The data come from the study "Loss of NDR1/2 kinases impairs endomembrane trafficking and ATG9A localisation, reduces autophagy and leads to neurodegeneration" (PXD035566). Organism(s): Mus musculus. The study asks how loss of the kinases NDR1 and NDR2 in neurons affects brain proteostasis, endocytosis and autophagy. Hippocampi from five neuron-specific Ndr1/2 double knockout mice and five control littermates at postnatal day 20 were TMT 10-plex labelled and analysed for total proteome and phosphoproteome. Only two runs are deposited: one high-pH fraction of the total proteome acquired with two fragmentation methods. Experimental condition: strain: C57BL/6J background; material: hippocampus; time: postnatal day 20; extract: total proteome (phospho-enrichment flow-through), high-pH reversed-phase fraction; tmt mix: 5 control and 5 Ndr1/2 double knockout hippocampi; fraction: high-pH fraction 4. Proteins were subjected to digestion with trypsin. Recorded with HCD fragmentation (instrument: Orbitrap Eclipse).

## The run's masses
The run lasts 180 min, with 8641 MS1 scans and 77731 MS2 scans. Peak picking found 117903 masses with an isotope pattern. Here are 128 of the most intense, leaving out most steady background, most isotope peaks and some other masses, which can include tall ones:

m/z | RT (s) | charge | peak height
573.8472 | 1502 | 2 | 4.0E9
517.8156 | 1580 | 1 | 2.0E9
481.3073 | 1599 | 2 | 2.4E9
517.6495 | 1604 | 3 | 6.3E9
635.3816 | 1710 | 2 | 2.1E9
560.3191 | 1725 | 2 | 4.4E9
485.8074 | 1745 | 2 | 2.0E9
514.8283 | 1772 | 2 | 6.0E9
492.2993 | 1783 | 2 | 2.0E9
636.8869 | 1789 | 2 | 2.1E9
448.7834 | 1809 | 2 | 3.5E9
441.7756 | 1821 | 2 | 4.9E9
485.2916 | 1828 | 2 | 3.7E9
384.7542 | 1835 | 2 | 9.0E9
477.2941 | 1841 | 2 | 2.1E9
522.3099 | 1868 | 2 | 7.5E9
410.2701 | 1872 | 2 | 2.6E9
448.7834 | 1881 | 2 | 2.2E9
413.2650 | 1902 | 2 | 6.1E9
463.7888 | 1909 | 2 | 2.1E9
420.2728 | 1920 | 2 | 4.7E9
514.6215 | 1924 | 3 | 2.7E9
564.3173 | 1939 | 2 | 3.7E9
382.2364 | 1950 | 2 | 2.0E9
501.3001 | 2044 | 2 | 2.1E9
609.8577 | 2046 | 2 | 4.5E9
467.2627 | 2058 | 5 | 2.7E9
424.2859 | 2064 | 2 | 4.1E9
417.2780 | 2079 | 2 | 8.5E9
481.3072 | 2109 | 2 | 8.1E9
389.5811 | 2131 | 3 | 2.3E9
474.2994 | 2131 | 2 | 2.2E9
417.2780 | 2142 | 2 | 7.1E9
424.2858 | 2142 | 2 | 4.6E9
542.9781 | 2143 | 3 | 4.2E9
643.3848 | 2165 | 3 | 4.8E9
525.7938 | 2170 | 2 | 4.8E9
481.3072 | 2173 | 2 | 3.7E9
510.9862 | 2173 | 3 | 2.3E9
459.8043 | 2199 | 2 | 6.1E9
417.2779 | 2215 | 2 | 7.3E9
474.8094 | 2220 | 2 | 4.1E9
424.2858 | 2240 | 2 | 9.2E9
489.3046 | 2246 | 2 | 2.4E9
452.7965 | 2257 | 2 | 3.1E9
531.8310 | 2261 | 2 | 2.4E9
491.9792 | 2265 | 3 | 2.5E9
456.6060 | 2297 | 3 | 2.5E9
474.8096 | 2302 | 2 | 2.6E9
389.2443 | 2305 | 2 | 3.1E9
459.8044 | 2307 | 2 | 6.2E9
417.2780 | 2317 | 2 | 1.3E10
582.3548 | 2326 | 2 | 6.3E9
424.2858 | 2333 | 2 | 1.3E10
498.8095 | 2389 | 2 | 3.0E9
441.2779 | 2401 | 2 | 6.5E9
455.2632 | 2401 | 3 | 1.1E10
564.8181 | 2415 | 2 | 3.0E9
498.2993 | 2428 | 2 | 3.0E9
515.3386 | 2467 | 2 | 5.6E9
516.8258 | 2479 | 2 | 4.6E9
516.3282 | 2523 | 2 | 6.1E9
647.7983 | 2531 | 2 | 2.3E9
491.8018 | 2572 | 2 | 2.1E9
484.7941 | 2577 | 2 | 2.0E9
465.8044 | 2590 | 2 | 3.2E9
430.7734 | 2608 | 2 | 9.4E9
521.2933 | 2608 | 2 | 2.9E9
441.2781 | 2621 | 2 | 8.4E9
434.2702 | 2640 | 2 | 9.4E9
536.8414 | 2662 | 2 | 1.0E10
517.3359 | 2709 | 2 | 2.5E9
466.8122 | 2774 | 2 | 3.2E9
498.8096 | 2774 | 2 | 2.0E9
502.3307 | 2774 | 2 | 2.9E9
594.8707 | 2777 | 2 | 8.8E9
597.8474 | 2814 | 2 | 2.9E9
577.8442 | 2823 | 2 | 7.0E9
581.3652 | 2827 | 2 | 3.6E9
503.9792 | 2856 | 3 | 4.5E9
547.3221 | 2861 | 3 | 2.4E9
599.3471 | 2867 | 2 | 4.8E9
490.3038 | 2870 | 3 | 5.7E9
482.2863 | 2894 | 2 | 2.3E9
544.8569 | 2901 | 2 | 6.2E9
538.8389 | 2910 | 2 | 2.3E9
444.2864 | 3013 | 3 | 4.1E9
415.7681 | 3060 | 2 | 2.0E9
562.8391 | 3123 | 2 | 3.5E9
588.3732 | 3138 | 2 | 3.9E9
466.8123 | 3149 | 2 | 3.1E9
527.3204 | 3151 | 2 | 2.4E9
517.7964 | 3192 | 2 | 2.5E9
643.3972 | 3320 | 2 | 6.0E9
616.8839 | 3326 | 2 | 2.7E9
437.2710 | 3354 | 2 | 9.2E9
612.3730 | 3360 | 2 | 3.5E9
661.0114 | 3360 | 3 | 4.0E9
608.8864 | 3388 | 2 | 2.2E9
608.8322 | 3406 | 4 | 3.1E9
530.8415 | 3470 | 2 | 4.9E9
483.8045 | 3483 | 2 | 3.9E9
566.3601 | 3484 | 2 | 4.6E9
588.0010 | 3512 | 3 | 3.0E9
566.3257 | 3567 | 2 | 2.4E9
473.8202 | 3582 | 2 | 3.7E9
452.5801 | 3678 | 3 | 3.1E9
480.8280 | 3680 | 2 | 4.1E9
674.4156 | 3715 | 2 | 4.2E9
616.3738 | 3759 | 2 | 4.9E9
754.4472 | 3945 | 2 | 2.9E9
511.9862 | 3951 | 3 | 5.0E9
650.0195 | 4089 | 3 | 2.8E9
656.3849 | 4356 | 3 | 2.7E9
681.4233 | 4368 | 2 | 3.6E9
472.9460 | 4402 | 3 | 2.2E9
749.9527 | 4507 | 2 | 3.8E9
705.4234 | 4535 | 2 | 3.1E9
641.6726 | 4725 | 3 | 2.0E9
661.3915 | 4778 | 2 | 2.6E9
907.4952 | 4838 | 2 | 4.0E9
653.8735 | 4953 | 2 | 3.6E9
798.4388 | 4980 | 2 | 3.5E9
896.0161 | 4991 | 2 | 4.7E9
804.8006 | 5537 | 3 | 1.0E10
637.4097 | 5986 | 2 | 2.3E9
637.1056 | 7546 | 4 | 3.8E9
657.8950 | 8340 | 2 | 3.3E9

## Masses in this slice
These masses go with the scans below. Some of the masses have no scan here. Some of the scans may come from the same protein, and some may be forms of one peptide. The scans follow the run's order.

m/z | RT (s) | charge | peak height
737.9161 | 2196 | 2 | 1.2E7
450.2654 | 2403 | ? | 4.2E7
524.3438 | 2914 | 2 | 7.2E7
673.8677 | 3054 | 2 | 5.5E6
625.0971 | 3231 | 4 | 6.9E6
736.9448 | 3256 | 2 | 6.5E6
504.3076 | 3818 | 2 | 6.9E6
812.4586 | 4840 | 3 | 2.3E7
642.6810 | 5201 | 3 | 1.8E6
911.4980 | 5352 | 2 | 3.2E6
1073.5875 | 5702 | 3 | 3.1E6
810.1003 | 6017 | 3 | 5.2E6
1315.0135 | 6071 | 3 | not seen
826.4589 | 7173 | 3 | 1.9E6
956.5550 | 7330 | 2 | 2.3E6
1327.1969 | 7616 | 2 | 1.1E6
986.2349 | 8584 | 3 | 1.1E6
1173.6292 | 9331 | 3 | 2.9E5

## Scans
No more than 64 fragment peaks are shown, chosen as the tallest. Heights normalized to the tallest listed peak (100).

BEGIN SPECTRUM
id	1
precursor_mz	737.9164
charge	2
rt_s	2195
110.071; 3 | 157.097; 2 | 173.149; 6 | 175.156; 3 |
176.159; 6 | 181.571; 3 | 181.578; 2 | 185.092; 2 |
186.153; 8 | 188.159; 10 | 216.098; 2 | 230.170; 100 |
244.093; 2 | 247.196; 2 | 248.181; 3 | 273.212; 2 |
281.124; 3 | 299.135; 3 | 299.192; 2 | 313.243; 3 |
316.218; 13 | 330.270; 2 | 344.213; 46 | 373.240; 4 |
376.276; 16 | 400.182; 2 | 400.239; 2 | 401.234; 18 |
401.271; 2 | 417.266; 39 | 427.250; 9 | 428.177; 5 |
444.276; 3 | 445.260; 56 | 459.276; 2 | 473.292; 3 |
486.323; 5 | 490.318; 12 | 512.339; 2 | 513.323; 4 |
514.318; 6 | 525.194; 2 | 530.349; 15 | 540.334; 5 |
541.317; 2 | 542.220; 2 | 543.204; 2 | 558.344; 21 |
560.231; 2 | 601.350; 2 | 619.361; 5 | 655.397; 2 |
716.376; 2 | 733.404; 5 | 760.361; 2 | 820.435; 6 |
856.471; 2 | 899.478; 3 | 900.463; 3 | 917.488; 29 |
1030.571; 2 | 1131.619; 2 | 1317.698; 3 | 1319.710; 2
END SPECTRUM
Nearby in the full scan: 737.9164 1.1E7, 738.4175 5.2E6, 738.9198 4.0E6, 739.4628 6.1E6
Fragment ions:
230.170,cleaved tag
445.260,b2
344.213,b1
417.266,a2
917.488,y6
558.344,b3
376.276,y1
530.349,a3
316.218,a1
490.318,y2
427.250,b2-H2O
820.435,y5
619.361,y3
428.177,int(PSNE)
733.404,y4
540.334,b3-H2O
900.463,y6-NH3
299.135,int(PSN)
473.292,y2-NH3
899.478,y6-H2O
281.124,int(PSN-H2O)
542.220,int(PSNEN)
601.350,y3-H2O
1030.571,y7
185.092,int(PS)
716.376,y4-NH3
655.397,b4
244.093,int(NE)
216.098,int(NE-CO)
1131.619,y8
157.097,int(PS-CO)
541.317,b3-NH3
856.471,b6
Sequences that fit:
* [+229.1629]-NTLPSNENK[+229.1629]	99%
Protein: Thymosin beta 15b like (Tmsb15l, Q8C0W0)

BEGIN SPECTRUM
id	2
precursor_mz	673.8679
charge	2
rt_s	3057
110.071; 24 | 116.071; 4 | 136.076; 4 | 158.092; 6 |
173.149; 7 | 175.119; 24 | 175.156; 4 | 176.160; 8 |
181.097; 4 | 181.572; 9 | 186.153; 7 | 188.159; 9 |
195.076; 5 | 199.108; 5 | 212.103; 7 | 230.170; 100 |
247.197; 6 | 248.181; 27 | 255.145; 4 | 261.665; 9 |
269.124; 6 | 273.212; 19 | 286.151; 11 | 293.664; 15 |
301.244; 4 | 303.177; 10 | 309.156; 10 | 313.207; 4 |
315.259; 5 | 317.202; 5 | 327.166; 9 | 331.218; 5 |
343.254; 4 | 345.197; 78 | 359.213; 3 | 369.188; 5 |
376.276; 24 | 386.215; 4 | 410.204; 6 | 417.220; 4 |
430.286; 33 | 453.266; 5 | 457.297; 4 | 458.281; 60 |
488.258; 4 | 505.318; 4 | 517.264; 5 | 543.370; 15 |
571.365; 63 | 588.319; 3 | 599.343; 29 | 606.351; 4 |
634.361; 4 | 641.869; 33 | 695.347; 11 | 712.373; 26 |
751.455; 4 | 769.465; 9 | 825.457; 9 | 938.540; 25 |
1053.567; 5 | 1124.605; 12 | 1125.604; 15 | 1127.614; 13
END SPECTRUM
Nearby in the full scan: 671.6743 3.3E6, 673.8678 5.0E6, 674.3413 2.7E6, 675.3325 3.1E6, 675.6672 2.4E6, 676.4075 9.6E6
Fragment ions:
230.170,cleaved tag
345.197,b1
571.365,b3
458.281,b2
641.869,parent-CH4SO 2+
430.286,a2
712.373,y6-CH4SO
938.540,y8-CH4SO
175.119,y1
543.370,a3
286.151,y2-NH3
309.156,int(PTQ-H2O)
303.177,y2
825.457,y7-CH4SO
769.465,b5
327.166,int(PTQ)
158.092,y1-NH3
317.202,a1
751.455,b5-H2O
386.215,y3-CH4SO
Sequences that fit:
* [+229.1629]-DIIPTQM[+15.9949]QR	99%
Protein: Rho guanine nucleotide exchange factor 12 (Arhgef12, Q8R4H2)

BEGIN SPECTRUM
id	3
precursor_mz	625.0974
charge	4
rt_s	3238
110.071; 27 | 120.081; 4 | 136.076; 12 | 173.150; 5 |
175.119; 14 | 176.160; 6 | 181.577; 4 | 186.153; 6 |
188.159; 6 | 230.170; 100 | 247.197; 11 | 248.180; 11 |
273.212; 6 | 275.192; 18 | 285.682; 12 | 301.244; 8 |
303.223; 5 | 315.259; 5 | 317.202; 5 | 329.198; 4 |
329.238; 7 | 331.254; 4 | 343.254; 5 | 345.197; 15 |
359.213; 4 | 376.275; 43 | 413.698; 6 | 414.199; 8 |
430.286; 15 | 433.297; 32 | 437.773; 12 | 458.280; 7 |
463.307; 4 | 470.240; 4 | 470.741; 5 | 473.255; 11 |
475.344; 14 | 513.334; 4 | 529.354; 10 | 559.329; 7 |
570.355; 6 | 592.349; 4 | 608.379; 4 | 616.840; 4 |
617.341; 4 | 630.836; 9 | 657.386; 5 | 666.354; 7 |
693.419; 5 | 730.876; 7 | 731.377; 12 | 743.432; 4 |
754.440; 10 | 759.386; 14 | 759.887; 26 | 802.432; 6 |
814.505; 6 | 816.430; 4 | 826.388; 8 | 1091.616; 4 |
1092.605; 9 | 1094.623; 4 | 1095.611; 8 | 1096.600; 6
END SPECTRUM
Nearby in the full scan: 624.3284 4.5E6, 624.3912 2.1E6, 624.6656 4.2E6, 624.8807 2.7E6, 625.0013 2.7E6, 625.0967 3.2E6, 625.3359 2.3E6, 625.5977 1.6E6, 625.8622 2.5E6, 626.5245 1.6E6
Fragment ions:
230.170,cleaved tag
376.275,y1
433.297,y2
110.071,immonium H
759.887,b10 2+ iso1
759.386,b10 2+
437.773,b4 2+
285.682,y3 2+
754.440,y5
630.836,b7 2+
666.354,b8 2+
730.876,b9 2+
570.355,y3
657.386,y4
359.213,b1
329.198,y4 2+
Sequences that fit:
* [+229.1629]-ESAK[+229.1629]PC[+57.0215]EAEGILPSHGK[+229.1629]	99%
Protein: NADH:ubiquinone oxidoreductase core subunit V3 (Ndufv3, Q3U422)

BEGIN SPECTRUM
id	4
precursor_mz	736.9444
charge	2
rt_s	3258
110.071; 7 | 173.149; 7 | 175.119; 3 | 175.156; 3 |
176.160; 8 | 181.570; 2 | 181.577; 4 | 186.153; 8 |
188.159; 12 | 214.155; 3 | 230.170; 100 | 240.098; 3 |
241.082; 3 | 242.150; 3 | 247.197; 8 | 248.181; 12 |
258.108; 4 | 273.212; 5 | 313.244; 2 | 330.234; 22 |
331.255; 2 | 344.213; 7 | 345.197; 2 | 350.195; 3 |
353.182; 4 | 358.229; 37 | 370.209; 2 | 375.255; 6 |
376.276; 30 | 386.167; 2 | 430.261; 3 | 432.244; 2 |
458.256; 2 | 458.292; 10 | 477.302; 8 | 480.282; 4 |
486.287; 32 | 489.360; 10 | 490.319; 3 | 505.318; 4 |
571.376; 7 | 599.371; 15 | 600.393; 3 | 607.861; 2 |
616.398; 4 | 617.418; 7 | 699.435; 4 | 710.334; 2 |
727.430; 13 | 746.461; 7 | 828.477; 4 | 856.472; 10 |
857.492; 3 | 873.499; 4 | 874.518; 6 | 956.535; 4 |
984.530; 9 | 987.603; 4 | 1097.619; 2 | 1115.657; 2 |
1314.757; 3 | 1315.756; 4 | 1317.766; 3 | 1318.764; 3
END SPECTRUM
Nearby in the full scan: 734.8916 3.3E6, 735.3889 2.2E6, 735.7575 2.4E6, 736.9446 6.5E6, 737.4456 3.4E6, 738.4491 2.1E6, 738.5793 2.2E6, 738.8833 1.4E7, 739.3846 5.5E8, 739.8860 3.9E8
Fragment ions:
230.170,cleaved tag
358.229,b1
486.287,b2
376.276,y1
330.234,a1
599.371,b3
727.430,b4
489.360,y2
458.292,a2
856.472,b5
984.530,b6
617.418,y3
571.376,a3
746.461,y4
874.518,y5
699.435,a4
828.477,a5
987.603,y6
258.108,int(QE)
956.535,a6
242.150,int(QL)
857.492,y5-NH3
600.393,y3-NH3
240.098,int(QE-H2O)
214.155,int(QL-CO)
1115.657,y7
386.167,int(QEQ)
370.209,int(QLQ)
1097.619,b7
Sequences that fit:
* [+229.1629]-QQLQEQLK[+229.1629]	99%
Protein: E3 ubiquitin-protein ligase LRSAM1 (Lrsam1, Q80ZI6)

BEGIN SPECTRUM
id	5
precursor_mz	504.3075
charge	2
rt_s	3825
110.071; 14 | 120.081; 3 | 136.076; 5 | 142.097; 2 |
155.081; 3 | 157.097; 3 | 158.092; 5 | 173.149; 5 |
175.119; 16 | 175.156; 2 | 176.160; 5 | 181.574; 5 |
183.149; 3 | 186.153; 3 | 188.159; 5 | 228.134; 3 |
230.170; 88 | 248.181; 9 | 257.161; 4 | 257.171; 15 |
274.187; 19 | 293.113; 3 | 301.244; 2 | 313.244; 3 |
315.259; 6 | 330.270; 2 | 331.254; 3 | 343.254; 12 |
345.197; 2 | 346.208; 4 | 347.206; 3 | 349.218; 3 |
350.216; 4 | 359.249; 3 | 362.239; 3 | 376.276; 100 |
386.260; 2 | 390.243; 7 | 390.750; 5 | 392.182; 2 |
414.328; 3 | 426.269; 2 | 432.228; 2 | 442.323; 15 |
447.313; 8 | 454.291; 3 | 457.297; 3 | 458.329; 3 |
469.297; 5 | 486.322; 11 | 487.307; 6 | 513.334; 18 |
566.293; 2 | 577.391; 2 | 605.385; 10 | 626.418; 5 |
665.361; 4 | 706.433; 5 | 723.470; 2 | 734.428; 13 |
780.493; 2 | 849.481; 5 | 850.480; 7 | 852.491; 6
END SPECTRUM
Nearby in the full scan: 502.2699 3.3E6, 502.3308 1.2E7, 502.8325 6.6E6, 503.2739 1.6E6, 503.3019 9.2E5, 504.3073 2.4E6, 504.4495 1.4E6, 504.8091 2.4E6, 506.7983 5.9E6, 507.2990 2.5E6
Fragment ions: no ion series assigned
Sequences that fit: unknown

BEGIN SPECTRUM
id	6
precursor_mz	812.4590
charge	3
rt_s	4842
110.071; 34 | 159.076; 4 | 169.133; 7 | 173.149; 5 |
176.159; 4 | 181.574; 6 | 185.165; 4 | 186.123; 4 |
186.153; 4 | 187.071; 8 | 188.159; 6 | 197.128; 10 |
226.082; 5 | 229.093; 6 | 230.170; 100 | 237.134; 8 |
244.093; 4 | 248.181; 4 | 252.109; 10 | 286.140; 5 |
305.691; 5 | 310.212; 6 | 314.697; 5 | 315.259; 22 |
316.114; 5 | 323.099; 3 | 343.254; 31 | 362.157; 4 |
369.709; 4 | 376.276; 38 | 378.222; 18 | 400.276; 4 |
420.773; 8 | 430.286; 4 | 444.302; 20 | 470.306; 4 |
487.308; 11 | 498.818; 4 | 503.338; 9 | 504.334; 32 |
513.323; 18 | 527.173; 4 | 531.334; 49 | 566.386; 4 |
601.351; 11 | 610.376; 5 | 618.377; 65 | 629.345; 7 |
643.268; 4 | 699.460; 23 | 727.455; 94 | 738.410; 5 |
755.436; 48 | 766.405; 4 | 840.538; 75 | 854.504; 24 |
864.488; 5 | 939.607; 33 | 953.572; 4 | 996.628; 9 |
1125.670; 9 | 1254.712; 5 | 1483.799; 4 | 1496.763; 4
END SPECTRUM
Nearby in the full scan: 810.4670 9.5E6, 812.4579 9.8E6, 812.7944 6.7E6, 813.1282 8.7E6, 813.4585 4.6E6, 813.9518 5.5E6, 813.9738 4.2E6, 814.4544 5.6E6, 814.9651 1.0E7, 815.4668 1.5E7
Fragment ions:
230.170,cleaved tag
727.455,b5
840.538,b6
618.377,y3
531.334,b3
755.436,y4
376.276,y1
110.071,immonium H
939.607,b7
504.334,y2
343.254,b1
854.504,y5
699.460,a5
315.259,a1
444.302,b2
513.323,b3-H2O
378.222,y4 2+
487.308,y2-NH3
601.351,y3-NH3
252.109,int(HN)
197.128,int(PV)
996.628,b8
503.338,a3
1125.670,b9
187.071,int(GE)
237.134,int(VH)
169.133,int(PV-CO)
310.212,int(PVL)
229.093,int(NN)
226.082,int(EN-H2O)
286.140,int(TSP)
610.376,b4-H2O
738.410,y4-NH3
316.114,int(GEE)
1254.712,b10
1496.763,y11
369.709,y4-NH3 2+
244.093,int(EN)
953.572,y6
159.076,int(GE-CO)
Sequences that fit:
* [+229.1629]-ITSPVLVGEENNVVHNQK[+229.1629]	99%
Protein: Rho guanine nucleotide exchange factor 12 (Arhgef12, Q8R4H2)

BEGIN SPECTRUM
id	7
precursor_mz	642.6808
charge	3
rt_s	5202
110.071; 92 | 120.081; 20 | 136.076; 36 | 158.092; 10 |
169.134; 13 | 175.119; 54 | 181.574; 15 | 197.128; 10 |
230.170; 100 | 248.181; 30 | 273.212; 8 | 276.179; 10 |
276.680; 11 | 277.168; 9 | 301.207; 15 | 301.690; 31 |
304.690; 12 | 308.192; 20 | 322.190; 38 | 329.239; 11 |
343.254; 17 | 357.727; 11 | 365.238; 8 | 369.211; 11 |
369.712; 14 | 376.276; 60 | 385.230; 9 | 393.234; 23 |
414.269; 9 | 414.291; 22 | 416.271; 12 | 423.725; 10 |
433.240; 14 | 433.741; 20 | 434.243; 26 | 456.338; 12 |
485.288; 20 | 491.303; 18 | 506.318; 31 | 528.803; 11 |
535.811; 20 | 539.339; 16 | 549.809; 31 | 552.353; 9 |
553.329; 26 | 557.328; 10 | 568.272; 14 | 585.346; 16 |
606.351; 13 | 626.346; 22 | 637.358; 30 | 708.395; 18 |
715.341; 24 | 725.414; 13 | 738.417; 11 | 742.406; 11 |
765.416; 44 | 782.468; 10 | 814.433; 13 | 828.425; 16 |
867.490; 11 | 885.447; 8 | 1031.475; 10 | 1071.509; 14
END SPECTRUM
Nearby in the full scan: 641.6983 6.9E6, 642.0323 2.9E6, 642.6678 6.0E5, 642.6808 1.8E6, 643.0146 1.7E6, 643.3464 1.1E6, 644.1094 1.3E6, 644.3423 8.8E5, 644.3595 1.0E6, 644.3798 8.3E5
Fragment ions:
230.170,cleaved tag
175.119,y1
322.190,b3 2+
136.076,immonium Y
549.809,b7 2+
715.341,y5
626.346,b3-NH3
120.081,immonium F
485.288,b6 2+
828.425,y6
568.272,y4
1071.509,y8
725.414,b4-NH3
606.351,b8 2+
158.092,y1-NH3
Sequences that fit:
* [+229.1629]-RQEVINELFYTER	99%
Protein: Rho guanine nucleotide exchange factor 12 (Arhgef12, Q8R4H2)

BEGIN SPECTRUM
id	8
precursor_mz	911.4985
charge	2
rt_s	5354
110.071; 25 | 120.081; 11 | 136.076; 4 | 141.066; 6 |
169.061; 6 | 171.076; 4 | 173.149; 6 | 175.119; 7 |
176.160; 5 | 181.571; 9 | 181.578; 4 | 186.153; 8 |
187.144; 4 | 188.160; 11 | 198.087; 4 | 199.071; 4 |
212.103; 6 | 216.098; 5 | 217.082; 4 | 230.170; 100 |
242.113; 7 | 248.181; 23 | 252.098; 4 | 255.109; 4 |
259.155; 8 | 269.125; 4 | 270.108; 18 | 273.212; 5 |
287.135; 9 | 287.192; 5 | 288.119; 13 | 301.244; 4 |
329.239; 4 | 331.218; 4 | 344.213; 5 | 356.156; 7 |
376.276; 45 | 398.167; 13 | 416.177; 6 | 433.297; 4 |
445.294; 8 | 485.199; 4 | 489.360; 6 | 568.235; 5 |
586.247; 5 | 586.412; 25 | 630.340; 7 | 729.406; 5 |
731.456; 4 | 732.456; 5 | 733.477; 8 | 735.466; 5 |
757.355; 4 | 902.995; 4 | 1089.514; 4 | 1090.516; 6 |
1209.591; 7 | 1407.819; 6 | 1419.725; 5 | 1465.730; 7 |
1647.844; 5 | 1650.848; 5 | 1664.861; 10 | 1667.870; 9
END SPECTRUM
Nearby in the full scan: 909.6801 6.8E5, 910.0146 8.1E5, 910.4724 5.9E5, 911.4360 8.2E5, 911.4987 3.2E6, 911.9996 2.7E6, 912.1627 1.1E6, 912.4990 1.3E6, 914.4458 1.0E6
Fragment ions:
230.170,cleaved tag
376.276,y1
586.412,y3
270.108,b3-H2O
398.167,b4-H2O
288.119,b3
120.081,immonium F
287.135,int(GTQ)
733.477,y4
169.061,b2-H2O
489.360,y2
416.177,b4
586.247,b6-H2O
485.199,b5-H2O
269.125,int(GTQ-H2O)
1089.514,b10
Sequences that fit:
* [+42.0106]-SGTQSTITDRFPLK[+229.1629]	90%
Protein: Rho guanine nucleotide exchange factor 12 (Arhgef12, Q8R4H2)

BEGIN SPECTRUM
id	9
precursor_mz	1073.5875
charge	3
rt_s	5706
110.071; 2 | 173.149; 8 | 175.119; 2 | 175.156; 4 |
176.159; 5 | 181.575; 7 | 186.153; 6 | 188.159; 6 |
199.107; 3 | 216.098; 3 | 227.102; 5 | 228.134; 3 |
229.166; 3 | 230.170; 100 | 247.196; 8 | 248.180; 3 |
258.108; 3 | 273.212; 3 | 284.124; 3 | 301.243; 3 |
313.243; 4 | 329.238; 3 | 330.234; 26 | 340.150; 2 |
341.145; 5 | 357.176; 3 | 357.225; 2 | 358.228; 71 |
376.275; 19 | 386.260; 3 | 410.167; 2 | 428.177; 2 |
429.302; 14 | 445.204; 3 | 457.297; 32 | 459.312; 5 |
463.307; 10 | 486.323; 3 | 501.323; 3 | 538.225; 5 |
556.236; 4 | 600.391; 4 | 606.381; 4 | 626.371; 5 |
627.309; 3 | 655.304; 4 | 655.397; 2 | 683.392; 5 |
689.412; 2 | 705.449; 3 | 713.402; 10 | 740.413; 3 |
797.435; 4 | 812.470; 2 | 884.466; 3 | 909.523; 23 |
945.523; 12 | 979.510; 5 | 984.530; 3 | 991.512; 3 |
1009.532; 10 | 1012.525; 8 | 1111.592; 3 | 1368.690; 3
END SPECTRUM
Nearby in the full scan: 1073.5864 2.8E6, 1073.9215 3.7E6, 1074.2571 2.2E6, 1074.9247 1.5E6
Fragment ions:
230.170,cleaved tag
358.228,b1
457.297,b2
330.234,a1
909.523,y6
376.275,y1
429.302,a2
713.402,y4
463.307,y2
1012.525,b8
626.371,y3
227.102,int(PE)
683.392,b4
341.145,int(PEGG)
556.236,int(PEGGSQ)
797.435,b6
884.466,b7
486.323,int(QK[+229.1629])
1111.592,b9
284.124,int(PEG)
258.108,int(QE)
357.176,int(VQE)
740.413,b5
984.530,a8
228.134,int(QV)
199.107,int(PE-CO)
216.098,int(SQ)
1368.690,b11
428.177,int(PEGGS)
812.470,y5
689.412,y8-NH3 2+
655.397,a4
Sequences that fit:
* [+229.1629]-QVPEGGSQVQEVLEDQK[+229.1629]PVSYSK[+229.1629]	99%
Protein: NADH:ubiquinone oxidoreductase core subunit V3 (Ndufv3, Q3U422)

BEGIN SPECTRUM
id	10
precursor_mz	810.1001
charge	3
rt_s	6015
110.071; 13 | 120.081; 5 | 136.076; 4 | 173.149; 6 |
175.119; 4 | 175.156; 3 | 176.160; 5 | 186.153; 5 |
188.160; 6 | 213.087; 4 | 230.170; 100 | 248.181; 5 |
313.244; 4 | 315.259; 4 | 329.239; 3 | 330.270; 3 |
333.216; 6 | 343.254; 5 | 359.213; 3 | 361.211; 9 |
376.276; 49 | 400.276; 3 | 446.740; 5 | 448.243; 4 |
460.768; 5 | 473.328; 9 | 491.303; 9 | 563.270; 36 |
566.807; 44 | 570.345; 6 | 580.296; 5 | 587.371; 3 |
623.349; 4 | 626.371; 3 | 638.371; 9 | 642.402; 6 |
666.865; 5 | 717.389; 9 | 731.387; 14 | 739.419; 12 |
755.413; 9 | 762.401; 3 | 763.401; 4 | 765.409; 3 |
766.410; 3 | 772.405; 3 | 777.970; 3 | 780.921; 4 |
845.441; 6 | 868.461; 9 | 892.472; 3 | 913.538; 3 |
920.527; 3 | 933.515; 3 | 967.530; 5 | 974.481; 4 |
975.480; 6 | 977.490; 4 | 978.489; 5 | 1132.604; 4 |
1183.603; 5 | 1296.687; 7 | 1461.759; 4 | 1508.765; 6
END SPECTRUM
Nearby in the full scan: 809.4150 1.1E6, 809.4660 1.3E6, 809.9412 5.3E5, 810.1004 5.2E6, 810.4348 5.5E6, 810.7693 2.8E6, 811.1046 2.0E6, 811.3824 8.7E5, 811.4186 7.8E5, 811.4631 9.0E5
Fragment ions:
230.170,cleaved tag
376.276,y1
566.807,b6 2+
563.270,b3
731.387,b9 2+
739.419,y4
868.461,y5
638.371,y3
361.211,b1
491.303,y2
1296.687,y9
333.216,a1
570.345,int(DK[+229.1629]P)
1508.765,y11
845.441,b11 2+
666.865,b8 2+
967.530,y6
120.081,immonium F
1183.603,y8
460.768,b4 2+
1132.604,b6
213.087,int(PD)
780.921,b10 2+
1461.759,b9
448.243,b2
623.349,b7 2+
920.527,b4
933.515,y12 2+
772.405,b10-NH3 2+
Sequences that fit:
* [+229.1629]-MSDK[+229.1629]PDLSEVETFDK[+229.1629]	99%
Protein: Thymosin beta 15b like (Tmsb15l, Q8C0W0)

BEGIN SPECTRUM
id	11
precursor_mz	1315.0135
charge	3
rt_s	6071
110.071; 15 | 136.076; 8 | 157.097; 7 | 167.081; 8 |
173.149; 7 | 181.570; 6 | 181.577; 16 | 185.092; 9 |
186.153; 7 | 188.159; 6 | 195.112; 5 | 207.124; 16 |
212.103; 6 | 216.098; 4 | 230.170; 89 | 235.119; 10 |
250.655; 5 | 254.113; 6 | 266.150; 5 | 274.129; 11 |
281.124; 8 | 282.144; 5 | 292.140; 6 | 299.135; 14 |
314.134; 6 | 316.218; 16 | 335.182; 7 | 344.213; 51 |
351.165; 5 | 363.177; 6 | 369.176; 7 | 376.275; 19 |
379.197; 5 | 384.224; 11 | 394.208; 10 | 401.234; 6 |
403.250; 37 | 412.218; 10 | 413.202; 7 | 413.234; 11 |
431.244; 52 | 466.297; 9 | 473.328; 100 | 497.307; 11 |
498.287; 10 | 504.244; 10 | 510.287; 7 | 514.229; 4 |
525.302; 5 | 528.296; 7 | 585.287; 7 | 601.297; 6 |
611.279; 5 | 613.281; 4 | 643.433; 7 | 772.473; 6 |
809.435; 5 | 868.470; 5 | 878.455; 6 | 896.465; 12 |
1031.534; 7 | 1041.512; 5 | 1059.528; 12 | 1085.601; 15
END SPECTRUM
Fragment ions:
473.328,y2
230.170,cleaved tag
431.244,b2
344.213,b1
403.250,a2
376.275,y1
207.124,int(PH-CO)
316.218,a1
110.071,immonium H
1085.601,y8
299.135,int(PGGS)
1059.528,b8
896.465,b7
413.234,b2-H2O
235.119,int(PH)
412.218,int(PGGSL)
185.092,int(SP)
167.081,int(SP-H2O)
136.076,immonium Y
157.097,int(SP-CO)
510.287,b3-H2O
413.202,int(PSVE)
528.296,b3
643.433,y4
1031.534,a8
369.176,int(PPSS)
314.134,int(PTD)
292.140,int(GPH)
212.103,int(PGG)
878.455,b7-H2O
772.473,y5
363.177,int(AGPH)
1041.512,b8-H2O
195.112,int(PP)
809.435,b6
525.302,int(PGGSLL)
868.470,a7
379.197,int(SPPP)
282.144,int(SPP)
216.098,int(NT)
613.281,int(PTDEGL)
Sequences that fit:
* [+229.1629]-NSPPPSSYPSVENTGGAVAGPHPGGSLLPTDEGLPK[+229.1629] picked at isotope +1	90%
Protein: NADH:ubiquinone oxidoreductase core subunit V3 (Ndufv3, Q3U422)

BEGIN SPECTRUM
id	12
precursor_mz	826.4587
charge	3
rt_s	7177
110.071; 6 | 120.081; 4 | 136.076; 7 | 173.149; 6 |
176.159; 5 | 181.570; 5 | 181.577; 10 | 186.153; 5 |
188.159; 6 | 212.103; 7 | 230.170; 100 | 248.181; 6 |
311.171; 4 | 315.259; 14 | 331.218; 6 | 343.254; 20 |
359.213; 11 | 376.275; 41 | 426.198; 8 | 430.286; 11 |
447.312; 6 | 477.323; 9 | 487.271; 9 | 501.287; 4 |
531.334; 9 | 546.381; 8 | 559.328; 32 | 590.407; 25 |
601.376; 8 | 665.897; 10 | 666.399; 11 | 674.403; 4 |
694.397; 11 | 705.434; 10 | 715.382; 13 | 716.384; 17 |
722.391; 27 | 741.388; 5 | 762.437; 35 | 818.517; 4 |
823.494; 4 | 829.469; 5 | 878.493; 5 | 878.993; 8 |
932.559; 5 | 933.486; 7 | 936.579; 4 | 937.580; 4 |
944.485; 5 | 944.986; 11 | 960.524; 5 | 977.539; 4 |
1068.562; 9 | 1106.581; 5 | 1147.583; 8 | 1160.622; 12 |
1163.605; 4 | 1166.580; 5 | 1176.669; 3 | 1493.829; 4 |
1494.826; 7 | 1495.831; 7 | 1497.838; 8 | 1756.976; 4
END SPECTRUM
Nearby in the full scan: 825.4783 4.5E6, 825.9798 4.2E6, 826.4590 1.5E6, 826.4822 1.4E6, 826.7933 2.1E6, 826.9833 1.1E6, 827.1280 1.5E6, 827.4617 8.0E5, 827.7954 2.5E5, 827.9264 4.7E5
Fragment ions:
230.170,cleaved tag
376.275,y1
559.328,b3
722.391,b4
590.407,y3
343.254,b1
315.259,a1
666.399,y9 2+ iso1
694.397,a4
430.286,b2
705.434,y4
665.897,y9 2+
477.323,y2
531.334,a3
601.376,y8 2+
878.993,y13 2+ iso1
1147.583,b8
426.198,int(PNVD)
933.486,b6
136.076,immonium Y
944.485,b14 2+
932.559,y6
878.493,y13 2+
818.517,y5
311.171,int(PNV)
Sequences that fit:
* [+229.1629]-LSEYPNVDELRNLDLTK[+229.1629]	99%
Protein: Rho guanine nucleotide exchange factor 12 (Arhgef12, Q8R4H2)

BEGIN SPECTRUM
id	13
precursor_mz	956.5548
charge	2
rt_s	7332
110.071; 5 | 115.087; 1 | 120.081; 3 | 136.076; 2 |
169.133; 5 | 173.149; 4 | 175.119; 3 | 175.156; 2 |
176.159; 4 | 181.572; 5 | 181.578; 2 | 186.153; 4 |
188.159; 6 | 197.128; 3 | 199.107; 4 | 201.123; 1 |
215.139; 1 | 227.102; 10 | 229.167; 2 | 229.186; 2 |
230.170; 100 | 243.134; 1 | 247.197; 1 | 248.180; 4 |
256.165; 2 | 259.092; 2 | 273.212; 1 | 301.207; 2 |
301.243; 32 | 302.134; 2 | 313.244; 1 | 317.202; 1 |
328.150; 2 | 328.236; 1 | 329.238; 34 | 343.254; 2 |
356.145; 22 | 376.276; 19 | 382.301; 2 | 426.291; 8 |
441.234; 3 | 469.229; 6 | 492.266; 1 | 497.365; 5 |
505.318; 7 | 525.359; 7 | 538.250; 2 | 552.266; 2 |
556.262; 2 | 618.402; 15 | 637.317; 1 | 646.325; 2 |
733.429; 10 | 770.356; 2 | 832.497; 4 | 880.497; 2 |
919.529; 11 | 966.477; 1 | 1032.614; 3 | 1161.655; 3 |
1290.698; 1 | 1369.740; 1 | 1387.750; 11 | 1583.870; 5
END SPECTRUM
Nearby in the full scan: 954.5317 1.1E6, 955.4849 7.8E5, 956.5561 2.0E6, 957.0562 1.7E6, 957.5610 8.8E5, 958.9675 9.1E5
Fragment ions:
230.170,cleaved tag
329.238,b1
301.243,a1
356.145,int(PEE)
376.276,y1
618.402,y3
919.529,y6
1387.750,y10
227.102,int(PE)
733.429,y4
426.291,b2
525.359,b3
505.318,y2
469.229,int(PEEI)
169.133,int(PV-CO)
497.365,a3
1583.870,y12
832.497,y5
199.107,int(PE-CO)
197.128,int(PV)
1032.614,y7
1161.655,y8
302.134,int(SVD)
556.262,int(PEEIS)
880.497,b6
259.092,int(EE)
552.266,int(PVPEE)
1290.698,y9
201.123,int(IS)
215.139,int(EI-CO)
1369.740,y10-H2O
243.134,int(EI)
Sequences that fit:
* [+229.1629]-VPVPEEISVDLEK[+229.1629]	99%
Protein: Rho guanine nucleotide exchange factor 12 (Arhgef12, Q8R4H2)

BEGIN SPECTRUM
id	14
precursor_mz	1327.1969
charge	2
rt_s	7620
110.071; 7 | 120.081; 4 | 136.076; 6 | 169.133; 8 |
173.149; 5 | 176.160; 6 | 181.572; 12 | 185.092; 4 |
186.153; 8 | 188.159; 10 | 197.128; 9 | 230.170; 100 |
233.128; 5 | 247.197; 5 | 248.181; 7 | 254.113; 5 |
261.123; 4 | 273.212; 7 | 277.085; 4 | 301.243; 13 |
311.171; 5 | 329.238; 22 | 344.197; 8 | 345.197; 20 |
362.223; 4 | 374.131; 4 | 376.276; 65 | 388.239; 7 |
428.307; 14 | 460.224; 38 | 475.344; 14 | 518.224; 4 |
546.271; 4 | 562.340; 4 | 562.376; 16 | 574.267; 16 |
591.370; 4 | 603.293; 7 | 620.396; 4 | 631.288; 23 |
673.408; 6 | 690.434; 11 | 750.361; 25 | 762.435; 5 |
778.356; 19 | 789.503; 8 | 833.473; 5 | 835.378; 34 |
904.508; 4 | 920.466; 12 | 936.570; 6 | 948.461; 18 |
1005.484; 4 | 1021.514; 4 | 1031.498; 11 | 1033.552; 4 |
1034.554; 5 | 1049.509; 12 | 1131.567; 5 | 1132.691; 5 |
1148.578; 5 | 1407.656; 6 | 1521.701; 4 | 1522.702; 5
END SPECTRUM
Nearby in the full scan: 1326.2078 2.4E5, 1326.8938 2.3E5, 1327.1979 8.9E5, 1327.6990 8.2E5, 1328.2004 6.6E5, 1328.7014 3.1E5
Fragment ions:
230.170,cleaved tag
376.276,y1
460.224,b2
835.378,b6
750.361,a5
631.288,b4
345.197,b1
778.356,b5
948.461,b7
562.376,y3
574.267,b3
475.344,y2
1049.509,b8
920.466,a7
1031.498,b8-H2O
690.434,y4
197.128,int(PV)
789.503,y5
344.197,int(PVF)
169.133,int(PV-CO)
603.293,a4
1407.656,b12
936.570,y6
673.408,y4-NH3
1522.702,b13 iso1
1132.691,y8
1148.578,b9
311.171,int(NPV)
546.271,a3
120.081,immonium F
374.131,int(SGDN)
1521.701,b13
1021.514,a8
Sequences that fit:
* [+229.1629]-DDNGFGLTVSGDNPVFVQSVK[+229.1629]	99%
Protein: Rho guanine nucleotide exchange factor 12 (Arhgef12, Q8R4H2)

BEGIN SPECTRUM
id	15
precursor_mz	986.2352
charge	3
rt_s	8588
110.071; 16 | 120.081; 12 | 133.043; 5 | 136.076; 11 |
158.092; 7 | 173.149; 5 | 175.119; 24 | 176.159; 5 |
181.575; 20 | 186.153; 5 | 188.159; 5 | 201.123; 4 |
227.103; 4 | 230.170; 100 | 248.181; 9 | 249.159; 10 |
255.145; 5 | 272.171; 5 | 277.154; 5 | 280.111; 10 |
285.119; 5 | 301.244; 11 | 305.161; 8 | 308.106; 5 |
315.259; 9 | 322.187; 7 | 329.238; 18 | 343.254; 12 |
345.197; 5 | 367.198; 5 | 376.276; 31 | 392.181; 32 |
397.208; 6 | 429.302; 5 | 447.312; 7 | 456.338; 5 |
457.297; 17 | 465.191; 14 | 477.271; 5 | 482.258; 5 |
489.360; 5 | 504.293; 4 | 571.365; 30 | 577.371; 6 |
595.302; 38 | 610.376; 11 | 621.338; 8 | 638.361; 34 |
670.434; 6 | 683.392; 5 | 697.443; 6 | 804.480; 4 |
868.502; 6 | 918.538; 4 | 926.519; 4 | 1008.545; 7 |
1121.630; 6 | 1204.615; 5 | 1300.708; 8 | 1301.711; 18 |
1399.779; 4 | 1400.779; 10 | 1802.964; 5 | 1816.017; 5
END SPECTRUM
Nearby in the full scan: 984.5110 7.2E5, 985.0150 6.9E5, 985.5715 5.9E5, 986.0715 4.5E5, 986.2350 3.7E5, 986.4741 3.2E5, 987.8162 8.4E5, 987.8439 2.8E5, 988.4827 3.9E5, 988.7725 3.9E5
Fragment ions:
230.170,cleaved tag
638.361,y6
175.119,y1
329.238,b1
457.297,b2
301.244,a1
621.338,y6-NH3
158.092,y1-NH3
1008.545,y10
868.502,b11 2+
1121.630,y11
577.371,b6 2+
697.443,int(PELK[+229.1629])
683.392,b4
367.198,int(PPTA)
429.302,a2
272.171,y2
1802.964,y17
255.145,y2-NH3
Sequences that fit:
* [+229.1629]-VQPELK[+229.1629]PLENEVLGALEPPTAPR picked at isotope +1	90%
Protein: E3 ubiquitin-protein ligase LRSAM1 (Lrsam1, Q80ZI6)

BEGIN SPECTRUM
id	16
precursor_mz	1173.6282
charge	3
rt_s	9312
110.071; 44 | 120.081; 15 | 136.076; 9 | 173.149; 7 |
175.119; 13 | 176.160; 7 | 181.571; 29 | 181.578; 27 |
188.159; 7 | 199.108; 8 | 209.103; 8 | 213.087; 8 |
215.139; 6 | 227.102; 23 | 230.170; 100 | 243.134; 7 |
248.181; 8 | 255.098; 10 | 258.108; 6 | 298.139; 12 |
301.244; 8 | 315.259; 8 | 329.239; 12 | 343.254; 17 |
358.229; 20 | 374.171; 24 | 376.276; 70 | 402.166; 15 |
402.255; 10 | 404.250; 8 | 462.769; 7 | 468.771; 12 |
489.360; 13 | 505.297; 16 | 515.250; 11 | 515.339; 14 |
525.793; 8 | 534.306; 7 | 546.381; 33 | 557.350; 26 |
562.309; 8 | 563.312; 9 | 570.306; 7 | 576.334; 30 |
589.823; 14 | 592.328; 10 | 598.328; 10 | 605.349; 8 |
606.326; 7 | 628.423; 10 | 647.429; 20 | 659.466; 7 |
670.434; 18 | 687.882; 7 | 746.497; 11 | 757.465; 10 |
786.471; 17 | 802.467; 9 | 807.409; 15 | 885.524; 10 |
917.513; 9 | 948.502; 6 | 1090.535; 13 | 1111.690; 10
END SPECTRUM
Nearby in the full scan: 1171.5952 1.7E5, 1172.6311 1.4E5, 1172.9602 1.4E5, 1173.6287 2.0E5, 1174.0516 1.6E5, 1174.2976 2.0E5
Fragment ions:
230.170,cleaved tag
110.071,immonium H
557.350,b3
670.434,b4
589.823,b8 2+
175.119,y1
468.771,b6 2+
329.239,b1
525.793,b7 2+
404.250,b5 2+
301.244,a1
687.882,b10-H2O 2+
Sequences that fit:
* [+229.1629]-VLDLHENQLTALPDDM[+15.9949]GQLTVLQVLNVER	90%
Protein: E3 ubiquitin-protein ligase LRSAM1 (Lrsam1, Q80ZI6)

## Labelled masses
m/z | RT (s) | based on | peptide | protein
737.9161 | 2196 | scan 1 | [+229.1629]-NTLPSNENK[+229.1629] | Tmsb15l
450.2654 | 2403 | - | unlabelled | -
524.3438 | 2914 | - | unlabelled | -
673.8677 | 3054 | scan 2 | [+229.1629]-DIIPTQM[+15.9949]QR | Arhgef12
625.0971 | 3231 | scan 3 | [+229.1629]-ESAK[+229.1629]PC[+57.0215]EAEGILPSHGK[+229.1629] | Ndufv3
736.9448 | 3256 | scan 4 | [+229.1629]-QQLQEQLK[+229.1629] | Lrsam1
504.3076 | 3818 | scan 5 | unlabelled | -
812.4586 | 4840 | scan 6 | [+229.1629]-ITSPVLVGEENNVVHNQK[+229.1629] | Arhgef12
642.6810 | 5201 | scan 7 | [+229.1629]-RQEVINELFYTER | Arhgef12
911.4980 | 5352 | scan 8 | [+42.0106]-SGTQSTITDRFPLK[+229.1629] | Arhgef12
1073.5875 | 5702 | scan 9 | [+229.1629]-QVPEGGSQVQEVLEDQK[+229.1629]PVSYSK[+229.1629] | Ndufv3
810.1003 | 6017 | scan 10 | [+229.1629]-MSDK[+229.1629]PDLSEVETFDK[+229.1629] | Tmsb15l
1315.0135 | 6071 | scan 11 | [+229.1629]-NSPPPSSYPSVENTGGAVAGPHPGGSLLPTDEGLPK[+229.1629] picked at isotope +1 | Ndufv3
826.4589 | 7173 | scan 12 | [+229.1629]-LSEYPNVDELRNLDLTK[+229.1629] | Arhgef12
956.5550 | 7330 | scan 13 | [+229.1629]-VPVPEEISVDLEK[+229.1629] | Arhgef12
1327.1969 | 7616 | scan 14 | [+229.1629]-DDNGFGLTVSGDNPVFVQSVK[+229.1629] | Arhgef12
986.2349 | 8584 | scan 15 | [+229.1629]-VQPELK[+229.1629]PLENEVLGALEPPTAPR picked at isotope +1 | Lrsam1
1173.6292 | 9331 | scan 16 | [+229.1629]-VLDLHENQLTALPDDM[+15.9949]GQLTVLQVLNVER | Lrsam1

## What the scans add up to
- Scans 1 and 10: 2 peptides of Thymosin beta 15b like (Tmsb15l, Q8C0W0). These scans cover residues 1-15 and 27-35 of its 80 residues.
- Scans 2, 6, 7, 8, 12, 13 and 14: 7 peptides of Rho guanine nucleotide exchange factor 12 (Arhgef12, Q8R4H2). These scans cover residues 2-15, 78-98, 188-205, 438-450, 788-800, 928-936 and 1001-1017 of its 1543 residues.
- Scans 3, 9 and 11: 3 peptides of NADH:ubiquinone oxidoreductase core subunit V3 (Ndufv3, Q3U422). These scans cover residues 79-114, 278-294 and 355-377 of its 468 residues.
- Scans 4, 15 and 16: 3 peptides of E3 ubiquitin-protein ligase LRSAM1 (Lrsam1, Q80ZI6). These scans cover residues 85-113, 322-329 and 635-657 of its 727 residues.